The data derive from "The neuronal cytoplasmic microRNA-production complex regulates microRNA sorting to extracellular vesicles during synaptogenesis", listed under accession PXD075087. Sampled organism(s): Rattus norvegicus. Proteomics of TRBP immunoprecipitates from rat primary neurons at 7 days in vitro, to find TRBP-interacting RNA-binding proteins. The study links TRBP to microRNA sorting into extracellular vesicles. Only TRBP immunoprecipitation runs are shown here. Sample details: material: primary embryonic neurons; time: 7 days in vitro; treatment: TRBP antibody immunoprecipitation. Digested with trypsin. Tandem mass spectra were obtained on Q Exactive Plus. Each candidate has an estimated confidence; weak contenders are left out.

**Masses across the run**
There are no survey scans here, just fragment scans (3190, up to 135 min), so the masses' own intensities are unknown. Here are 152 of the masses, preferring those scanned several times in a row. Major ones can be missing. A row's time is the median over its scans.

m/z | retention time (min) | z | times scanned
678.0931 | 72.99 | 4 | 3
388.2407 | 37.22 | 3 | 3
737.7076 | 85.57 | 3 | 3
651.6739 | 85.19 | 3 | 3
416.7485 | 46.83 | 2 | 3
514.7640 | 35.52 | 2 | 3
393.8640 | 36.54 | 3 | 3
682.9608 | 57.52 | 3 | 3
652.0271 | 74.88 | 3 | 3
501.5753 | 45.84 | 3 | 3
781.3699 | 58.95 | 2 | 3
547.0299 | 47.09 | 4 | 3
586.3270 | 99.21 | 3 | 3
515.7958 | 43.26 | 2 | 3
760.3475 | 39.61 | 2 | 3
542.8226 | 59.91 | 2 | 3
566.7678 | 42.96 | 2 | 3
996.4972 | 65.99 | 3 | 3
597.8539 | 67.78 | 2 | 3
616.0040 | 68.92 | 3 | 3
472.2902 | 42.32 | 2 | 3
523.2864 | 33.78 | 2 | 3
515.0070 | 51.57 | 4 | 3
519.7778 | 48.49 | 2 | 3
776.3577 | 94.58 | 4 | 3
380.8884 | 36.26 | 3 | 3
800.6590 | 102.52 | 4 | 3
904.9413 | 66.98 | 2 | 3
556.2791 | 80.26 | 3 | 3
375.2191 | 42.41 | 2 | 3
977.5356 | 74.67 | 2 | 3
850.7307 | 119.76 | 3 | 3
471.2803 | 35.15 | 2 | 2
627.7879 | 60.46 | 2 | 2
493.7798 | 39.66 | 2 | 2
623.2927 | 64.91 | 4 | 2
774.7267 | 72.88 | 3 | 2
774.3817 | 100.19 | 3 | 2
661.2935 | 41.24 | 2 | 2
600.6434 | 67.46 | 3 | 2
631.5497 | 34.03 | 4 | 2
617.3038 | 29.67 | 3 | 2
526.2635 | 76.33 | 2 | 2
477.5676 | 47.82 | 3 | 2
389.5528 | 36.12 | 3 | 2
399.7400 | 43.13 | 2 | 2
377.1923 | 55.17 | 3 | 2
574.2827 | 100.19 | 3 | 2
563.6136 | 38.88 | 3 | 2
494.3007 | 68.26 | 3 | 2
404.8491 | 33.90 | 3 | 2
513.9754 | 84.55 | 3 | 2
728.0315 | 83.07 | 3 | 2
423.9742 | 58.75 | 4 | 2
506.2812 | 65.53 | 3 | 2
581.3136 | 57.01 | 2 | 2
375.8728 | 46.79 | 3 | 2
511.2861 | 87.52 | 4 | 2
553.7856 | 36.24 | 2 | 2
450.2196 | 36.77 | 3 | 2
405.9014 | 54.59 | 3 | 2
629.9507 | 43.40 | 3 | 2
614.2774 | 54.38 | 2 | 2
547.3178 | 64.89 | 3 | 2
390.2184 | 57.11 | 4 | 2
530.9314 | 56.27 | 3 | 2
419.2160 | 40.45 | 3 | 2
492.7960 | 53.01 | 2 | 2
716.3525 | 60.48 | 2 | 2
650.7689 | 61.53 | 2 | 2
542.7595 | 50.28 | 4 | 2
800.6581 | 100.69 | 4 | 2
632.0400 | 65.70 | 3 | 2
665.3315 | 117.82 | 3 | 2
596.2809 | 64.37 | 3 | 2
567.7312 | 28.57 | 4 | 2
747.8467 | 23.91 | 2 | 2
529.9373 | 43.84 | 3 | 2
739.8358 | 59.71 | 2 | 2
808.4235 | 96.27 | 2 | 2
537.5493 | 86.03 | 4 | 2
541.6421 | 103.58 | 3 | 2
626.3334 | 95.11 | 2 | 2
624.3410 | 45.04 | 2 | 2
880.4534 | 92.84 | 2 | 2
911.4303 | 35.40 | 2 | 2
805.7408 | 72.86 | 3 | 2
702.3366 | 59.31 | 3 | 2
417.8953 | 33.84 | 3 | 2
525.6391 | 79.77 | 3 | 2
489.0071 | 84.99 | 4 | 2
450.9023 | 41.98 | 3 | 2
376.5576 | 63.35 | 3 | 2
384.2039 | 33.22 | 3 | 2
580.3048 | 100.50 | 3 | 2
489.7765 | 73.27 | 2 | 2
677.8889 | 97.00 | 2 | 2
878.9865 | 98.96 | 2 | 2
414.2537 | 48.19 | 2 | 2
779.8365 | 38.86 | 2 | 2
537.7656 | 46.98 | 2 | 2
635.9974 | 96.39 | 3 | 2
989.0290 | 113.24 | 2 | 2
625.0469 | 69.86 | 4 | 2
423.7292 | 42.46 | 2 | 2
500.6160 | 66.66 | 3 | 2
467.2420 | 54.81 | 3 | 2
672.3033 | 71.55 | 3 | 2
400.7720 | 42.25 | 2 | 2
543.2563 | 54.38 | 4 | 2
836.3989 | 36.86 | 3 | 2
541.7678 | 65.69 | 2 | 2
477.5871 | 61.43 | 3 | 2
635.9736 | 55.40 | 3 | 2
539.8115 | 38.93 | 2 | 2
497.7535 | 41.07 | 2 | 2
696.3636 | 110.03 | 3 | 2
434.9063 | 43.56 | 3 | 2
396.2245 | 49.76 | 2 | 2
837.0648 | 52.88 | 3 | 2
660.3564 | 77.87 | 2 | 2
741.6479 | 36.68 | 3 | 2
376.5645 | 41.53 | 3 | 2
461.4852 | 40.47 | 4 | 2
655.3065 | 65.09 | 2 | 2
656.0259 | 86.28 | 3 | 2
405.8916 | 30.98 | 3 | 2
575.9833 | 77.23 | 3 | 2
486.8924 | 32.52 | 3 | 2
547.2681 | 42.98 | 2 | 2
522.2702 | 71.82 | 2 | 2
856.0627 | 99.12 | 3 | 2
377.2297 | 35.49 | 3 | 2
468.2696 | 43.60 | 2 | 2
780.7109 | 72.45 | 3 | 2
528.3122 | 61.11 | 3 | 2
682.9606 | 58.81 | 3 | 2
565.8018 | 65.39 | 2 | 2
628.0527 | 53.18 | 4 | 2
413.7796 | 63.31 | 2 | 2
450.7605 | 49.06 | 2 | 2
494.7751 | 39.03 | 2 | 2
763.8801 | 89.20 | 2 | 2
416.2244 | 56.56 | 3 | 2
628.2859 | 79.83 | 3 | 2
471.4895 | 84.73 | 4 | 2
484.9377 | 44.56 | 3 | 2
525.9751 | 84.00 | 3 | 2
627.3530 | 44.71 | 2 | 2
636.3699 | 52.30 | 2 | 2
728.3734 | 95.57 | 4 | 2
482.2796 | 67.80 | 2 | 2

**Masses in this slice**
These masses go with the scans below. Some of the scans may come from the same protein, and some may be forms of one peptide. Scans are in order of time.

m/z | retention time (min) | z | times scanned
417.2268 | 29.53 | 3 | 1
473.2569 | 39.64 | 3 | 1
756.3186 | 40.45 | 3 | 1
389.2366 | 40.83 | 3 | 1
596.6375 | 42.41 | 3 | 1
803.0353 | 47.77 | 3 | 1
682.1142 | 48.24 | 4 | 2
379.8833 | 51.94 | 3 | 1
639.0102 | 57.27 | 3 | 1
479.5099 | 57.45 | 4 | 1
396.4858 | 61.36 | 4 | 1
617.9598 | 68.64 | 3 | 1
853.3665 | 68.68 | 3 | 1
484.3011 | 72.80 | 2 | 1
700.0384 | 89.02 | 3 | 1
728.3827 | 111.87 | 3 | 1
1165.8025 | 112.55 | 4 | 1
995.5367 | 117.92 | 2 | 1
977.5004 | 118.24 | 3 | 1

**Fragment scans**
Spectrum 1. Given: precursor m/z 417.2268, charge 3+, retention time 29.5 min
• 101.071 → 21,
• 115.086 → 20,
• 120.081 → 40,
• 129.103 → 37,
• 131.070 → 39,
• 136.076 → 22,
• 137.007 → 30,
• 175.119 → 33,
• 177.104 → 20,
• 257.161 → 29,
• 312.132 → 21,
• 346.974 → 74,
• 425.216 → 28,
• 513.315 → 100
Sequence: SSHLPSQPLQR
Probability correct: 0.90
Protein: Serine/arginine repetitive matrix 4 (Srrm4, A0ABK0M407)
Fragment assignments: 513.315 (y4), 175.119 (y1), 257.161 (y4++), 425.216 (b4), 312.132 (b3), 101.071 (immonium Q)

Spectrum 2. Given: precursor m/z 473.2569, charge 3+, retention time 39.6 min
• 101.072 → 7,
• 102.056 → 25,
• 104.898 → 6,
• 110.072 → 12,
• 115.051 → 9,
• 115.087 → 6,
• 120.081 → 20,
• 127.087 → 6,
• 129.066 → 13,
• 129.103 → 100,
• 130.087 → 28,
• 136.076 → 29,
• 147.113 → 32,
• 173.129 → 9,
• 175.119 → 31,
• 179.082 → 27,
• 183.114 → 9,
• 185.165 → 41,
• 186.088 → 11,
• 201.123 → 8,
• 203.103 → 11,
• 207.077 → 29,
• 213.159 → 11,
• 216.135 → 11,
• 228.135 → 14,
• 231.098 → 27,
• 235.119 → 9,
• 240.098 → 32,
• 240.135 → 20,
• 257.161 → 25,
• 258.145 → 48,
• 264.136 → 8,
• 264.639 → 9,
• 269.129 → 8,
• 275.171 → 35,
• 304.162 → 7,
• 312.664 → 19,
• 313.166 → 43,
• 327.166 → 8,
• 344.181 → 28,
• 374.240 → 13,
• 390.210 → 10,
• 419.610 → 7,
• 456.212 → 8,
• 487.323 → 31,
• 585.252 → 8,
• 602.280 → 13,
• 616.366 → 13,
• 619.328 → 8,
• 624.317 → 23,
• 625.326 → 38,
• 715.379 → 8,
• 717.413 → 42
Sequence: SKEQEVTELVQK
Probability correct: 0.99
Protein: Ankycorbin (Rai14, Q5U312)
Fragment assignments: 129.103 (y1-H2O), 258.145 (y2-NH3), 717.413 (y6), 275.171 (y2), 147.113 (y1), 487.323 (y4), 130.087 (y1-NH3), 344.181 (internal TEL), 257.161 (y2-H2O), 102.056 (immonium E), 602.280 (b5), 374.240 (y3), 616.366 (y5), 216.135 (b2), 327.166 (b3-H2O), 456.212 (b4-NH3), 585.252 (b5-NH3), 101.072 (immonium Q)

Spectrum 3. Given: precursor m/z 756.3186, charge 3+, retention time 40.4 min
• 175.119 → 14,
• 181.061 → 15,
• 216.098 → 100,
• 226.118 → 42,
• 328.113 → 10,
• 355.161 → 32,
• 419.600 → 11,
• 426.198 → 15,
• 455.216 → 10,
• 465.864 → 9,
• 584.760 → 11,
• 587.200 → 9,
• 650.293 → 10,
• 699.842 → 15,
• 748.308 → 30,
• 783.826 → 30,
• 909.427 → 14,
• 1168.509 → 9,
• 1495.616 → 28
Sequence: SQMPQEAPDDSGDMKETMNR
Probability correct: 0.90
Protein: Ankycorbin (Rai14, Q5U312)
Fragment assignments: 216.098 (b2), 226.118 (internal PQ), 355.161 (internal PQE), 748.308 (y13++), 783.826 (y14++), 1495.616 (y13), 426.198 (internal PQEA), 909.427 (y7), 175.119 (y1), 584.760 (y10++), 328.113 (internal PDD), 650.293 (y5), 455.216 (y7++), 1168.509 (y10)

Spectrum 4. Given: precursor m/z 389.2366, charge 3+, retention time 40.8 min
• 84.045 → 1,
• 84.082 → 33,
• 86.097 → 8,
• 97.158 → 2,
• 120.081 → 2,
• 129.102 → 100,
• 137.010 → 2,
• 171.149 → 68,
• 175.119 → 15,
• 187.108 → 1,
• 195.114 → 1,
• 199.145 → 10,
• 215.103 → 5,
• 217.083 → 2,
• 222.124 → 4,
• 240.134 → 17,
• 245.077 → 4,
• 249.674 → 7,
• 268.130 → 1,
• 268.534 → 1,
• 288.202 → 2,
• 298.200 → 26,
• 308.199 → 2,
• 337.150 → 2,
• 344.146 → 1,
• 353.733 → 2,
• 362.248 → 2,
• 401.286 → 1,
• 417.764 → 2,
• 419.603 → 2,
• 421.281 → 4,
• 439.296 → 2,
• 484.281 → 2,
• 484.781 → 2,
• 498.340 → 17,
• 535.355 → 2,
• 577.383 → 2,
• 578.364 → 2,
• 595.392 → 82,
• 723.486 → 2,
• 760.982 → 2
Sequence: VVDEKPPIIR
Probability correct: 0.99
Protein: Apoptotic chromatin condensation inducer in the nucleus (Acin1, E9PST5)
Fragment assignments: 595.392 (y5), 171.149 (a2), 84.082 (immonium K-NH3), 298.200 (y5++), 498.340 (y4), 175.119 (y1), 199.145 (b2), 86.097 (immonium L/I), 249.674 (y4++), 215.103 (internal VD), 245.077 (internal DE), 421.281 (internal PPII), 723.486 (y6), 578.364 (y5-NH3), 362.248 (y6++), 353.733 (y6-NH3++), 288.202 (y2), 417.764 (y7-H2O++), 484.781 (y8++ isotope), 217.083 (internal DE-CO), 308.199 (internal PPI), 484.281 (y8++), 195.114 (internal PP), 84.045 (immonium E-H2O), 401.286 (y3), 187.108 (internal VD-CO), 344.146 (internal VDE)

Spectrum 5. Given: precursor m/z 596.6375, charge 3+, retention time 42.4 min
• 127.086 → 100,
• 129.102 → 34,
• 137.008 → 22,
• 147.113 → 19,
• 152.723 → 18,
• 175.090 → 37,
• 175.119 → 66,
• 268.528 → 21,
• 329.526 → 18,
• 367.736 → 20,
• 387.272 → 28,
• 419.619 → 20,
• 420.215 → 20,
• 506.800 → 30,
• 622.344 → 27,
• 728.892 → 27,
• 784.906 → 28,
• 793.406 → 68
Sequence: AMEVDTEERPKDLVR
Probability correct: 0.90
Fragment assignments: 793.406 (y13++), 175.119 (y1), 175.090 (a2), 506.800 (y8++), 387.272 (y3), 784.906 (y13-NH3++), 728.892 (y12++)

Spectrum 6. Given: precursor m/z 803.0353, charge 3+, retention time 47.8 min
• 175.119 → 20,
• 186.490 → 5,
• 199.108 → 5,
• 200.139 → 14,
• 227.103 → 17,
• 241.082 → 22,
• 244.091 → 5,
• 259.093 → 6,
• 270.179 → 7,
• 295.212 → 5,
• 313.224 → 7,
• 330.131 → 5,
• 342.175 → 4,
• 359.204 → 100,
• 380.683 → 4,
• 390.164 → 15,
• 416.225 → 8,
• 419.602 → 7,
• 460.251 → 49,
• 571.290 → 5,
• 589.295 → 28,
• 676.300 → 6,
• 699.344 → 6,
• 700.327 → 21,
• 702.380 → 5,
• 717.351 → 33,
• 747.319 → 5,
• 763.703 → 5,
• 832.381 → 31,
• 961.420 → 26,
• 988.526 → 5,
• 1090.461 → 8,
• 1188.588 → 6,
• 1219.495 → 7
Sequence: AKLPEYSQAAEEEEDQETPSR
Probability correct: 0.99
Protein: Apoptotic chromatin condensation inducer in the nucleus (Acin1, E9PST5)
Fragment assignments: 359.204 (y3), 460.251 (y4), 717.351 (y6), 832.381 (y7), 589.295 (y5), 961.420 (y8), 241.082 (internal EE-H2O), 700.327 (y6-NH3), 175.119 (y1), 227.103 (internal PE), 390.164 (internal PEY), 200.139 (b2), 1090.461 (y9), 1219.495 (y10), 313.224 (b3), 259.093 (internal EE), 1188.588 (b11), 699.344 (y6-H2O), 199.108 (internal TP), 571.290 (y5-H2O), 244.091 (internal DQ), 702.380 (b6), 295.212 (b3-H2O), 330.131 (internal AEE), 342.175 (y3-NH3)

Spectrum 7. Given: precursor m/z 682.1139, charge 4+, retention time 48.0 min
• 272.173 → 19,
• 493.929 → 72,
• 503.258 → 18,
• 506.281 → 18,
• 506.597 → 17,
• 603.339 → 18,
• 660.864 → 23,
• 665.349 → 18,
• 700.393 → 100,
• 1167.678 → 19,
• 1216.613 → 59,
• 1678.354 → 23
Sequence: TEEQGAPRPLHPPPPPPVQPPPHPR
Probability correct: 0.90
Protein: Apoptotic chromatin condensation inducer in the nucleus (Acin1, E9PST5)
Fragment assignments: 700.393 (y6), 1216.613 (b11), 272.173 (y2), 506.281 (y4), 603.339 (y5), 503.258 (b14+++)

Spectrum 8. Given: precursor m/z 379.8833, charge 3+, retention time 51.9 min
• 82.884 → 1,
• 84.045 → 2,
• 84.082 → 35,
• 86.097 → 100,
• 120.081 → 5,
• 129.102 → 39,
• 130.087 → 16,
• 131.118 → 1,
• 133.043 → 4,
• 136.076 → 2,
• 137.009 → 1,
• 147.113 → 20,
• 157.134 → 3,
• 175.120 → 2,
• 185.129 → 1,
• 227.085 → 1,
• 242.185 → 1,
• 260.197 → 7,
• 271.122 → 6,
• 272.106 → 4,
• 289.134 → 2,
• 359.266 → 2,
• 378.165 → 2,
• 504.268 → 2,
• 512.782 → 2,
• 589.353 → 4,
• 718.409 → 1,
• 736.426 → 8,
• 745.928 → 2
Sequence: IC[Carbamidomethyl]KFTEVLK
Probability correct: 0.99
Protein: Large ribosomal subunit protein uL13 (Rpl13a, P35427)
Fragment assignments: 86.097 (immonium L/I), 129.102 (y1-H2O), 84.082 (immonium K-NH3), 147.113 (y1), 130.087 (y1-NH3), 736.426 (y6), 260.197 (y2), 120.081 (immonium F), 133.043 (immonium C(cam)), 589.353 (y5), 378.165 (internal FTE), 289.134 (internal C[Carbamidomethyl]K), 359.266 (y3), 504.268 (y8-NH3++), 512.782 (y8++), 84.045 (immonium E-H2O), 718.409 (y6-H2O), 242.185 (y2-H2O)

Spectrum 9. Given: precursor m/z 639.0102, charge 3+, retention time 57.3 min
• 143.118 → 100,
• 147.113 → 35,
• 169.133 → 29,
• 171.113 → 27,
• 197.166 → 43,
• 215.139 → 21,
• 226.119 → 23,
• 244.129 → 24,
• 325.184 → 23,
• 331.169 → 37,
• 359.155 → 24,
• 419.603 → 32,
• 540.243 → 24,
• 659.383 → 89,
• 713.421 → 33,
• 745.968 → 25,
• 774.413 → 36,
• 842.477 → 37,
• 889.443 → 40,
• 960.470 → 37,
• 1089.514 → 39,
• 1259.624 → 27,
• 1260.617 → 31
Sequence: KILDSVGIEADDERLNK
Probability correct: 0.99
Protein: Large ribosomal subunit protein P2 (Rplp2, P02401)
Fragment assignments: 143.118 (internal GI-CO), 659.383 (y5), 889.443 (y7), 1089.514 (y9), 960.470 (y8), 774.413 (y6), 147.113 (y1), 713.421 (b7), 1260.617 (y11 isotope), 169.133 (b3-H2O++), 171.113 (internal GI), 1259.624 (y11), 244.129 (y2-NH3), 359.155 (internal DSVG)

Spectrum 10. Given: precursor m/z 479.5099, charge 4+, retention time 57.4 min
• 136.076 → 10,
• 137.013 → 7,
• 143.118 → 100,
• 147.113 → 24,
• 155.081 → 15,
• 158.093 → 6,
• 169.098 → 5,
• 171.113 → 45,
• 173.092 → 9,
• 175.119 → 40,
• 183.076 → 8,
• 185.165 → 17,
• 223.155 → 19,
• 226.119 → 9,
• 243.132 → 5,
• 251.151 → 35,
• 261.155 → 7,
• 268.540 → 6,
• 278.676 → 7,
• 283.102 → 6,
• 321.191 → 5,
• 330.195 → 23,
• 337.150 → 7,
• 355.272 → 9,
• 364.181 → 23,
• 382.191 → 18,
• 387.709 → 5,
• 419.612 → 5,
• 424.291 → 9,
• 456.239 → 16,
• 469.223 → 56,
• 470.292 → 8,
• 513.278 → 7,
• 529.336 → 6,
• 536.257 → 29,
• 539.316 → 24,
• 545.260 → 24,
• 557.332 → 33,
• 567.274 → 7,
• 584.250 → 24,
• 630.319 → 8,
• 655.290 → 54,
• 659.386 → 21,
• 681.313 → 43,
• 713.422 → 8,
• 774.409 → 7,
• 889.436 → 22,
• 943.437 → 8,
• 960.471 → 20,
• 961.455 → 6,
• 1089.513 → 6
Same neutral mass as scan 9, at another charge and at about the same time. The peaks in common include scan 9's b7, y1, y5, y6, y7, y8 and y9.
Sequence: KILDSVGIEADDERLNK
Probability correct: 0.99
Protein: Large ribosomal subunit protein P2 (Rplp2, P02401)
Fragment assignments: 557.332 (b5), 536.257 (y9-H2O++), 147.113 (y1), 539.316 (b5-H2O), 545.260 (y9++), 330.195 (y5++), 889.436 (y7), 659.386 (y5), 960.471 (y8), 355.272 (b3), 630.319 (y11++), 713.422 (b7), 470.292 (b4), 943.437 (y8-NH3), 774.409 (y6), 513.278 (internal ERLN), 261.155 (y2), 1089.513 (y9), 529.336 (a5), 321.191 (y5-H2O++), 387.709 (y6++)

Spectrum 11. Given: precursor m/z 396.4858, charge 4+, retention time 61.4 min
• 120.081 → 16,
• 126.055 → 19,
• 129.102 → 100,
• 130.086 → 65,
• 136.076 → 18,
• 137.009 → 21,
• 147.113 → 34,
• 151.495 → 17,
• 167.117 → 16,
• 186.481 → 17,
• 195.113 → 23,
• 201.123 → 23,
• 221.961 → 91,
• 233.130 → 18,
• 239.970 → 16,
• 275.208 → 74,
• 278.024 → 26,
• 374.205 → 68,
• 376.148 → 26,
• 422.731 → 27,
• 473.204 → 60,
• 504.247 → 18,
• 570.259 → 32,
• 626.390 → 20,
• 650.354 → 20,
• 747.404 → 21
Sequence: LKVLDGIPPPYDKK
Probability correct: 0.90
Protein: Large ribosomal subunit protein uL13 (Rpl13a, P35427)
Fragment assignments: 129.102 (y1-H2O), 275.208 (y2), 374.205 (y6++), 130.086 (y1-NH3), 473.204 (internal PPYD), 147.113 (y1), 570.259 (internal PPPYD), 422.731 (y7++), 376.148 (internal PYD), 747.404 (y6), 650.354 (y5), 626.390 (b6), 136.076 (immonium Y), 504.247 (internal PYDK)

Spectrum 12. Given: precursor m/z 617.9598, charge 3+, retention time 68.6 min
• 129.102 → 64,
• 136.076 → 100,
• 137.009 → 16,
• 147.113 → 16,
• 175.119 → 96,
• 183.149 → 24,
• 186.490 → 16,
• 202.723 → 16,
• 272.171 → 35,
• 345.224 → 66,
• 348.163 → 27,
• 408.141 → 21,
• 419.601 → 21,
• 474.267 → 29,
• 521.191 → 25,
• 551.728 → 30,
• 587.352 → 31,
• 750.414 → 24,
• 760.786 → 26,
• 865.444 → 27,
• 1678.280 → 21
Sequence: HRDQGTYEDYLEGLR
Probability correct: 0.99
Protein: a variant or close relative of Myosin light polypeptide 6 (Myl6, Q64119)
Fragment assignments: 136.076 (immonium Y), 175.119 (y1), 345.224 (y3), 587.352 (y5), 551.728 (b9++), 474.267 (y4), 348.163 (b6++), 865.444 (y7), 750.414 (y6), 408.141 (internal YED)

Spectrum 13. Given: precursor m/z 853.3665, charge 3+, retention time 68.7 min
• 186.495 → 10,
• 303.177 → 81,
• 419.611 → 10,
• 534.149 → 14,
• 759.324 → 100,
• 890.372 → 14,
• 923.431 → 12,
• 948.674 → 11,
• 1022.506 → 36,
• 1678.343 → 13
Sequence: GRPYSYQAVC[Carbamidomethyl]EEDLMPEDDQR
Probability correct: 0.90
Protein: RNA binding motif protein 15B (Rbm15b, A0ABK0LX55)
Fragment assignments: 759.324 (y6), 303.177 (y2), 1022.506 (b9), 534.149 (internal C[Carbamidomethyl]EED), 890.372 (y7), 923.431 (b8)

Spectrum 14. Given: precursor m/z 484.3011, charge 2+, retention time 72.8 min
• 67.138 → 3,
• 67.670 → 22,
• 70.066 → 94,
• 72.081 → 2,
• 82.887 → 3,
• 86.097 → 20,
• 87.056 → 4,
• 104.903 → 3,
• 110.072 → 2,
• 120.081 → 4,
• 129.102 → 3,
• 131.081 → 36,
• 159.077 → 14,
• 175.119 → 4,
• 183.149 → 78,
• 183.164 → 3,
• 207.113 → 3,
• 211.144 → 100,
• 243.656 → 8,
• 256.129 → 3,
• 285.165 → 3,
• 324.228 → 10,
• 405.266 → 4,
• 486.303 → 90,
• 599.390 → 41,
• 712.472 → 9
Sequence: SAPLLPLTR
Probability correct: 0.99
Protein: Apoptotic chromatin condensation inducer in the nucleus (Acin1, E9PST5)
Fragment assignments: 211.144 (internal PL), 70.066 (immonium P), 486.303 (y4), 183.149 (internal PL-CO), 599.390 (y5), 131.081 (a2), 86.097 (immonium L/I), 159.077 (b2), 324.228 (internal PLL), 712.472 (y6), 243.656 (y4++), 405.266 (y7++), 175.119 (y1), 256.129 (b3)

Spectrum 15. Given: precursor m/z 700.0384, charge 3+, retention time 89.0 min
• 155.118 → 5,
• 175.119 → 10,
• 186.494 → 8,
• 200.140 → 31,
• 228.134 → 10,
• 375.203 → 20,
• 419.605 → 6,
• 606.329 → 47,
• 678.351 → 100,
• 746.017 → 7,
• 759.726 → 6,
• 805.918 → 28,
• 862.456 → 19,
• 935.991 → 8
Sequence: NLFIGNLDHSVSEVELRR
Probability correct: 0.90
Protein: RNA binding motif protein 15B (Rbm15b, A0ABK0LX55)
Fragment assignments: 606.329 (y10++), 200.140 (a2), 805.918 (y14++), 375.203 (b3), 862.456 (y15++), 175.119 (y1), 228.134 (b2), 935.991 (y16++)

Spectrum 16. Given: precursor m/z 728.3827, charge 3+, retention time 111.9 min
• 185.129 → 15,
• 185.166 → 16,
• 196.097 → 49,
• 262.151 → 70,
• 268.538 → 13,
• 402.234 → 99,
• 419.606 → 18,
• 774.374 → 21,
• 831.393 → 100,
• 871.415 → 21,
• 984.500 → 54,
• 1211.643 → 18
Sequence: MRYVASYLLAALGGNSNPSAK
Probability correct: 0.90
Protein: Large ribosomal subunit protein P2 (Rplp2, P02401)
Fragment assignments: 831.393 (y9), 402.234 (y4), 984.500 (b8), 774.374 (y8), 871.415 (b7), 185.129 (internal LA)

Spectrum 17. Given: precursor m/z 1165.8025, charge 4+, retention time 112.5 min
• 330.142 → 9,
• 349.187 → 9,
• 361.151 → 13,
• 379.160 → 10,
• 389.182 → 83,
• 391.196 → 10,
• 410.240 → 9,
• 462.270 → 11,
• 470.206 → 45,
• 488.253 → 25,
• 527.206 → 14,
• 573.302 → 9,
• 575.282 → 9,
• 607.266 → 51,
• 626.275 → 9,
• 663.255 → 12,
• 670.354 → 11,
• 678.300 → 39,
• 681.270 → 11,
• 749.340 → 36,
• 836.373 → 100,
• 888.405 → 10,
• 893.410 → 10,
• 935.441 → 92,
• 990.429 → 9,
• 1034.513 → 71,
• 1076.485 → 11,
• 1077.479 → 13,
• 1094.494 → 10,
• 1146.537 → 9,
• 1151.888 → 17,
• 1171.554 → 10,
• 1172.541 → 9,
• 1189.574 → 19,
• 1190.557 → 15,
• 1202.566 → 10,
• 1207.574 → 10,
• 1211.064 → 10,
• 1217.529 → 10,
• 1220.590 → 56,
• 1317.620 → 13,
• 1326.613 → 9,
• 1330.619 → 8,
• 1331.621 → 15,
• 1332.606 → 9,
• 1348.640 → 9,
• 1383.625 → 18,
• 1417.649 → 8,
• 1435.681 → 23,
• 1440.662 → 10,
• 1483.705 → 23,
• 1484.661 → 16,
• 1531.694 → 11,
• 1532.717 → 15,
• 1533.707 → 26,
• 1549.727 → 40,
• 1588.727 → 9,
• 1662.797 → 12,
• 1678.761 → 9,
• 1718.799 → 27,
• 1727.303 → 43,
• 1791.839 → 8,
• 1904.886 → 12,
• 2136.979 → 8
Sequence: [Acetyl]-ESHLSTSC[Carbamidomethyl]LAFQSPNPALTFC[Carbamidomethyl]VKTHDRLYYM[Oxidation]VAPSAEAM[Oxidation]R
Probability correct: 0.40
Other possibilities: ESHLSTSC[Carbamidomethyl]LAFQSPNPALTFC[Carbamidomethyl]VK[Acetyl]THDRLYYM[Oxidation]VAPSAEAM[Oxidation]R (prob. 0.05); none of these (prob. 0.55)
The doubt is over which residue is modified.
Protein: Phldb1 protein (Phldb1, Q3SWT3), if the peptide is right
Fragment assignments (top candidate): 935.441 (b17++), 389.182 (y7++), 1533.707 (y13), 1189.574 (b30+++), 1077.479 (y10-NH3), 1076.485 (y10-H2O), 893.410 (y22+++), 1094.494 (y10), 1330.619 (y22-H2O++)

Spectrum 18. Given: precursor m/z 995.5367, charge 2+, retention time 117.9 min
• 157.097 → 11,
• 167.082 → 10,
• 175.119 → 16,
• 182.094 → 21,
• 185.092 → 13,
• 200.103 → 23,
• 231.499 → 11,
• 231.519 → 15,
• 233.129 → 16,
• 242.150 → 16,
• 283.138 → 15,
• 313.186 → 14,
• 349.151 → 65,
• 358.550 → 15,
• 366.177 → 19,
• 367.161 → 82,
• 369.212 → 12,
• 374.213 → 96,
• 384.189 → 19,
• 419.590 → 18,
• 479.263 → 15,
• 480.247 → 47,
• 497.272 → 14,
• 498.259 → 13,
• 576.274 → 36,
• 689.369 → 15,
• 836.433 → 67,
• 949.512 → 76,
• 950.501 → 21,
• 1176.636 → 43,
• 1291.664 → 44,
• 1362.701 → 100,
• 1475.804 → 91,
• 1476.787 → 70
Sequence: QATTIIADNIIFLSDQAR
Probability correct: 0.99
Protein: Single-stranded DNA-binding protein, mitochondrial (Ssbp1, P28042)
Fragment assignments: 1362.701 (y12), 374.213 (y3), 949.512 (y8), 836.433 (y7), 1291.664 (y11), 1176.636 (y10), 576.274 (y5), 200.103 (b2), 182.094 (b2-H2O), 384.189 (b4-H2O), 175.119 (y1), 283.138 (b3-H2O), 497.272 (b5-H2O), 498.259 (b5-NH3)

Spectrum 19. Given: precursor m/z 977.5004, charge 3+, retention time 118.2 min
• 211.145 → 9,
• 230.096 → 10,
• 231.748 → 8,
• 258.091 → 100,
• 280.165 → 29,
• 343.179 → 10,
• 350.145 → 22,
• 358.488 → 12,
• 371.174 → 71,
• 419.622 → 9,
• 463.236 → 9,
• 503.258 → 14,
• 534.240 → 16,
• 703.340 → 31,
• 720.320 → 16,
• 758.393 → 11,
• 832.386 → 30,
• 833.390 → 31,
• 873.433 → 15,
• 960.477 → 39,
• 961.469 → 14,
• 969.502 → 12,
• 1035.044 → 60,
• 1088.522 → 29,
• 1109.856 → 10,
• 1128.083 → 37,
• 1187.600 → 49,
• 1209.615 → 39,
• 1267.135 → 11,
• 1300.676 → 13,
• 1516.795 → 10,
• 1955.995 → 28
Sequence: AAPC[Carbamidomethyl]IYWLPLTESQIVQKEAEQAER
Probability correct: 0.99
Protein: Apoptotic chromatin condensation inducer in the nucleus (Acin1, E9PST5)
Fragment assignments: 258.091 (internal PC[Carbamidomethyl]), 371.174 (internal PC[Carbamidomethyl]I), 1035.044 (y18++), 1187.600 (y10), 960.477 (y8), 1209.615 (y20++), 1128.083 (y19++), 703.340 (y6), 833.390 (y7 isotope), 832.386 (y7), 1088.522 (y9), 1955.995 (y17), 720.320 (internal PC[Carbamidomethyl]IYW), 534.240 (internal PC[Carbamidomethyl]IY), 873.433 (y15++), 503.258 (y4), 1300.676 (y11), 969.502 (y17-H2O++), 758.393 (y13++), 230.096 (internal PC[Carbamidomethyl]-CO), 211.145 (internal LP), 463.236 (internal IYW)

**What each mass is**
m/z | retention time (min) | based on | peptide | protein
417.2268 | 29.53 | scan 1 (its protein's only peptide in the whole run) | SSHLPSQPLQR | Srrm4 (rests on one peptide)
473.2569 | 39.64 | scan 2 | SKEQEVTELVQK | Rai14
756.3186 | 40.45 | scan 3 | SQMPQEAPDDSGDMKETMNR | Rai14
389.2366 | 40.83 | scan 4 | VVDEKPPIIR | Acin1
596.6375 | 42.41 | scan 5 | AMEVDTEERPKDLVR | -
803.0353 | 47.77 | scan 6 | AKLPEYSQAAEEEEDQETPSR | Acin1
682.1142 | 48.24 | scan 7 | TEEQGAPRPLHPPPPPPVQPPPHPR | Acin1
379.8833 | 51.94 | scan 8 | IC[Carbamidomethyl]KFTEVLK | Rpl13a
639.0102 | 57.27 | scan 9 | KILDSVGIEADDERLNK | Rplp2
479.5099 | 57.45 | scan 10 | KILDSVGIEADDERLNK | Rplp2
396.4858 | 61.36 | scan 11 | LKVLDGIPPPYDKK | Rpl13a
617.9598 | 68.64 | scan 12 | HRDQGTYEDYLEGLR | a variant or close relative of Myl6
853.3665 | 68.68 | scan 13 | GRPYSYQAVC[Carbamidomethyl]EEDLMPEDDQR | Rbm15b
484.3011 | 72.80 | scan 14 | SAPLLPLTR | Acin1
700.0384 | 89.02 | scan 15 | NLFIGNLDHSVSEVELRR | Rbm15b
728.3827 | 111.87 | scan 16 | MRYVASYLLAALGGNSNPSAK | Rplp2
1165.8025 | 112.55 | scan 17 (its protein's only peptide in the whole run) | [Acetyl]-ESHLSTSC[Carbamidomethyl]LAFQSPNPALTFC[Carbamidomethyl]VKTHDRLYYM[Oxidation]VAPSAEAM[Oxidation]R (only a guess) | Phldb1, if the peptide is right (rests on one peptide)
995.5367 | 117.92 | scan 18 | QATTIIADNIIFLSDQAR | Ssbp1
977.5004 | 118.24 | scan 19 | AAPC[Carbamidomethyl]IYWLPLTESQIVQKEAEQAER | Acin1

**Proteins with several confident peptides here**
- Scans 2 and 3: 2 peptides of Ankycorbin (Rai14, Q5U312). These scans cover residues 616-635 and 842-853 of its 978 residues.
- Scans 4, 6, 7, 14 and 19: 5 peptides of Apoptotic chromatin condensation inducer in the nucleus (Acin1, E9PST5). These scans cover residues 236-256, 320-329, 526-534, 1108-1132 and 1220-1244 of its 1339 residues.
- Scans 8 and 11: 2 peptides of Large ribosomal subunit protein uL13 (Rpl13a, P35427). These scans cover residues 102-115 and 189-197 of its 203 residues.
- Scans 9, 10 and 16: 2 peptides of Large ribosomal subunit protein P2 (Rplp2, P02401). These scans cover residues 1-21 and 25-41 of its 115 residues.
- Scans 13 and 15: 2 peptides of RNA binding motif protein 15B (Rbm15b, A0ABK0LX55). These scans cover residues 310-330 and 334-351 of its 920 residues.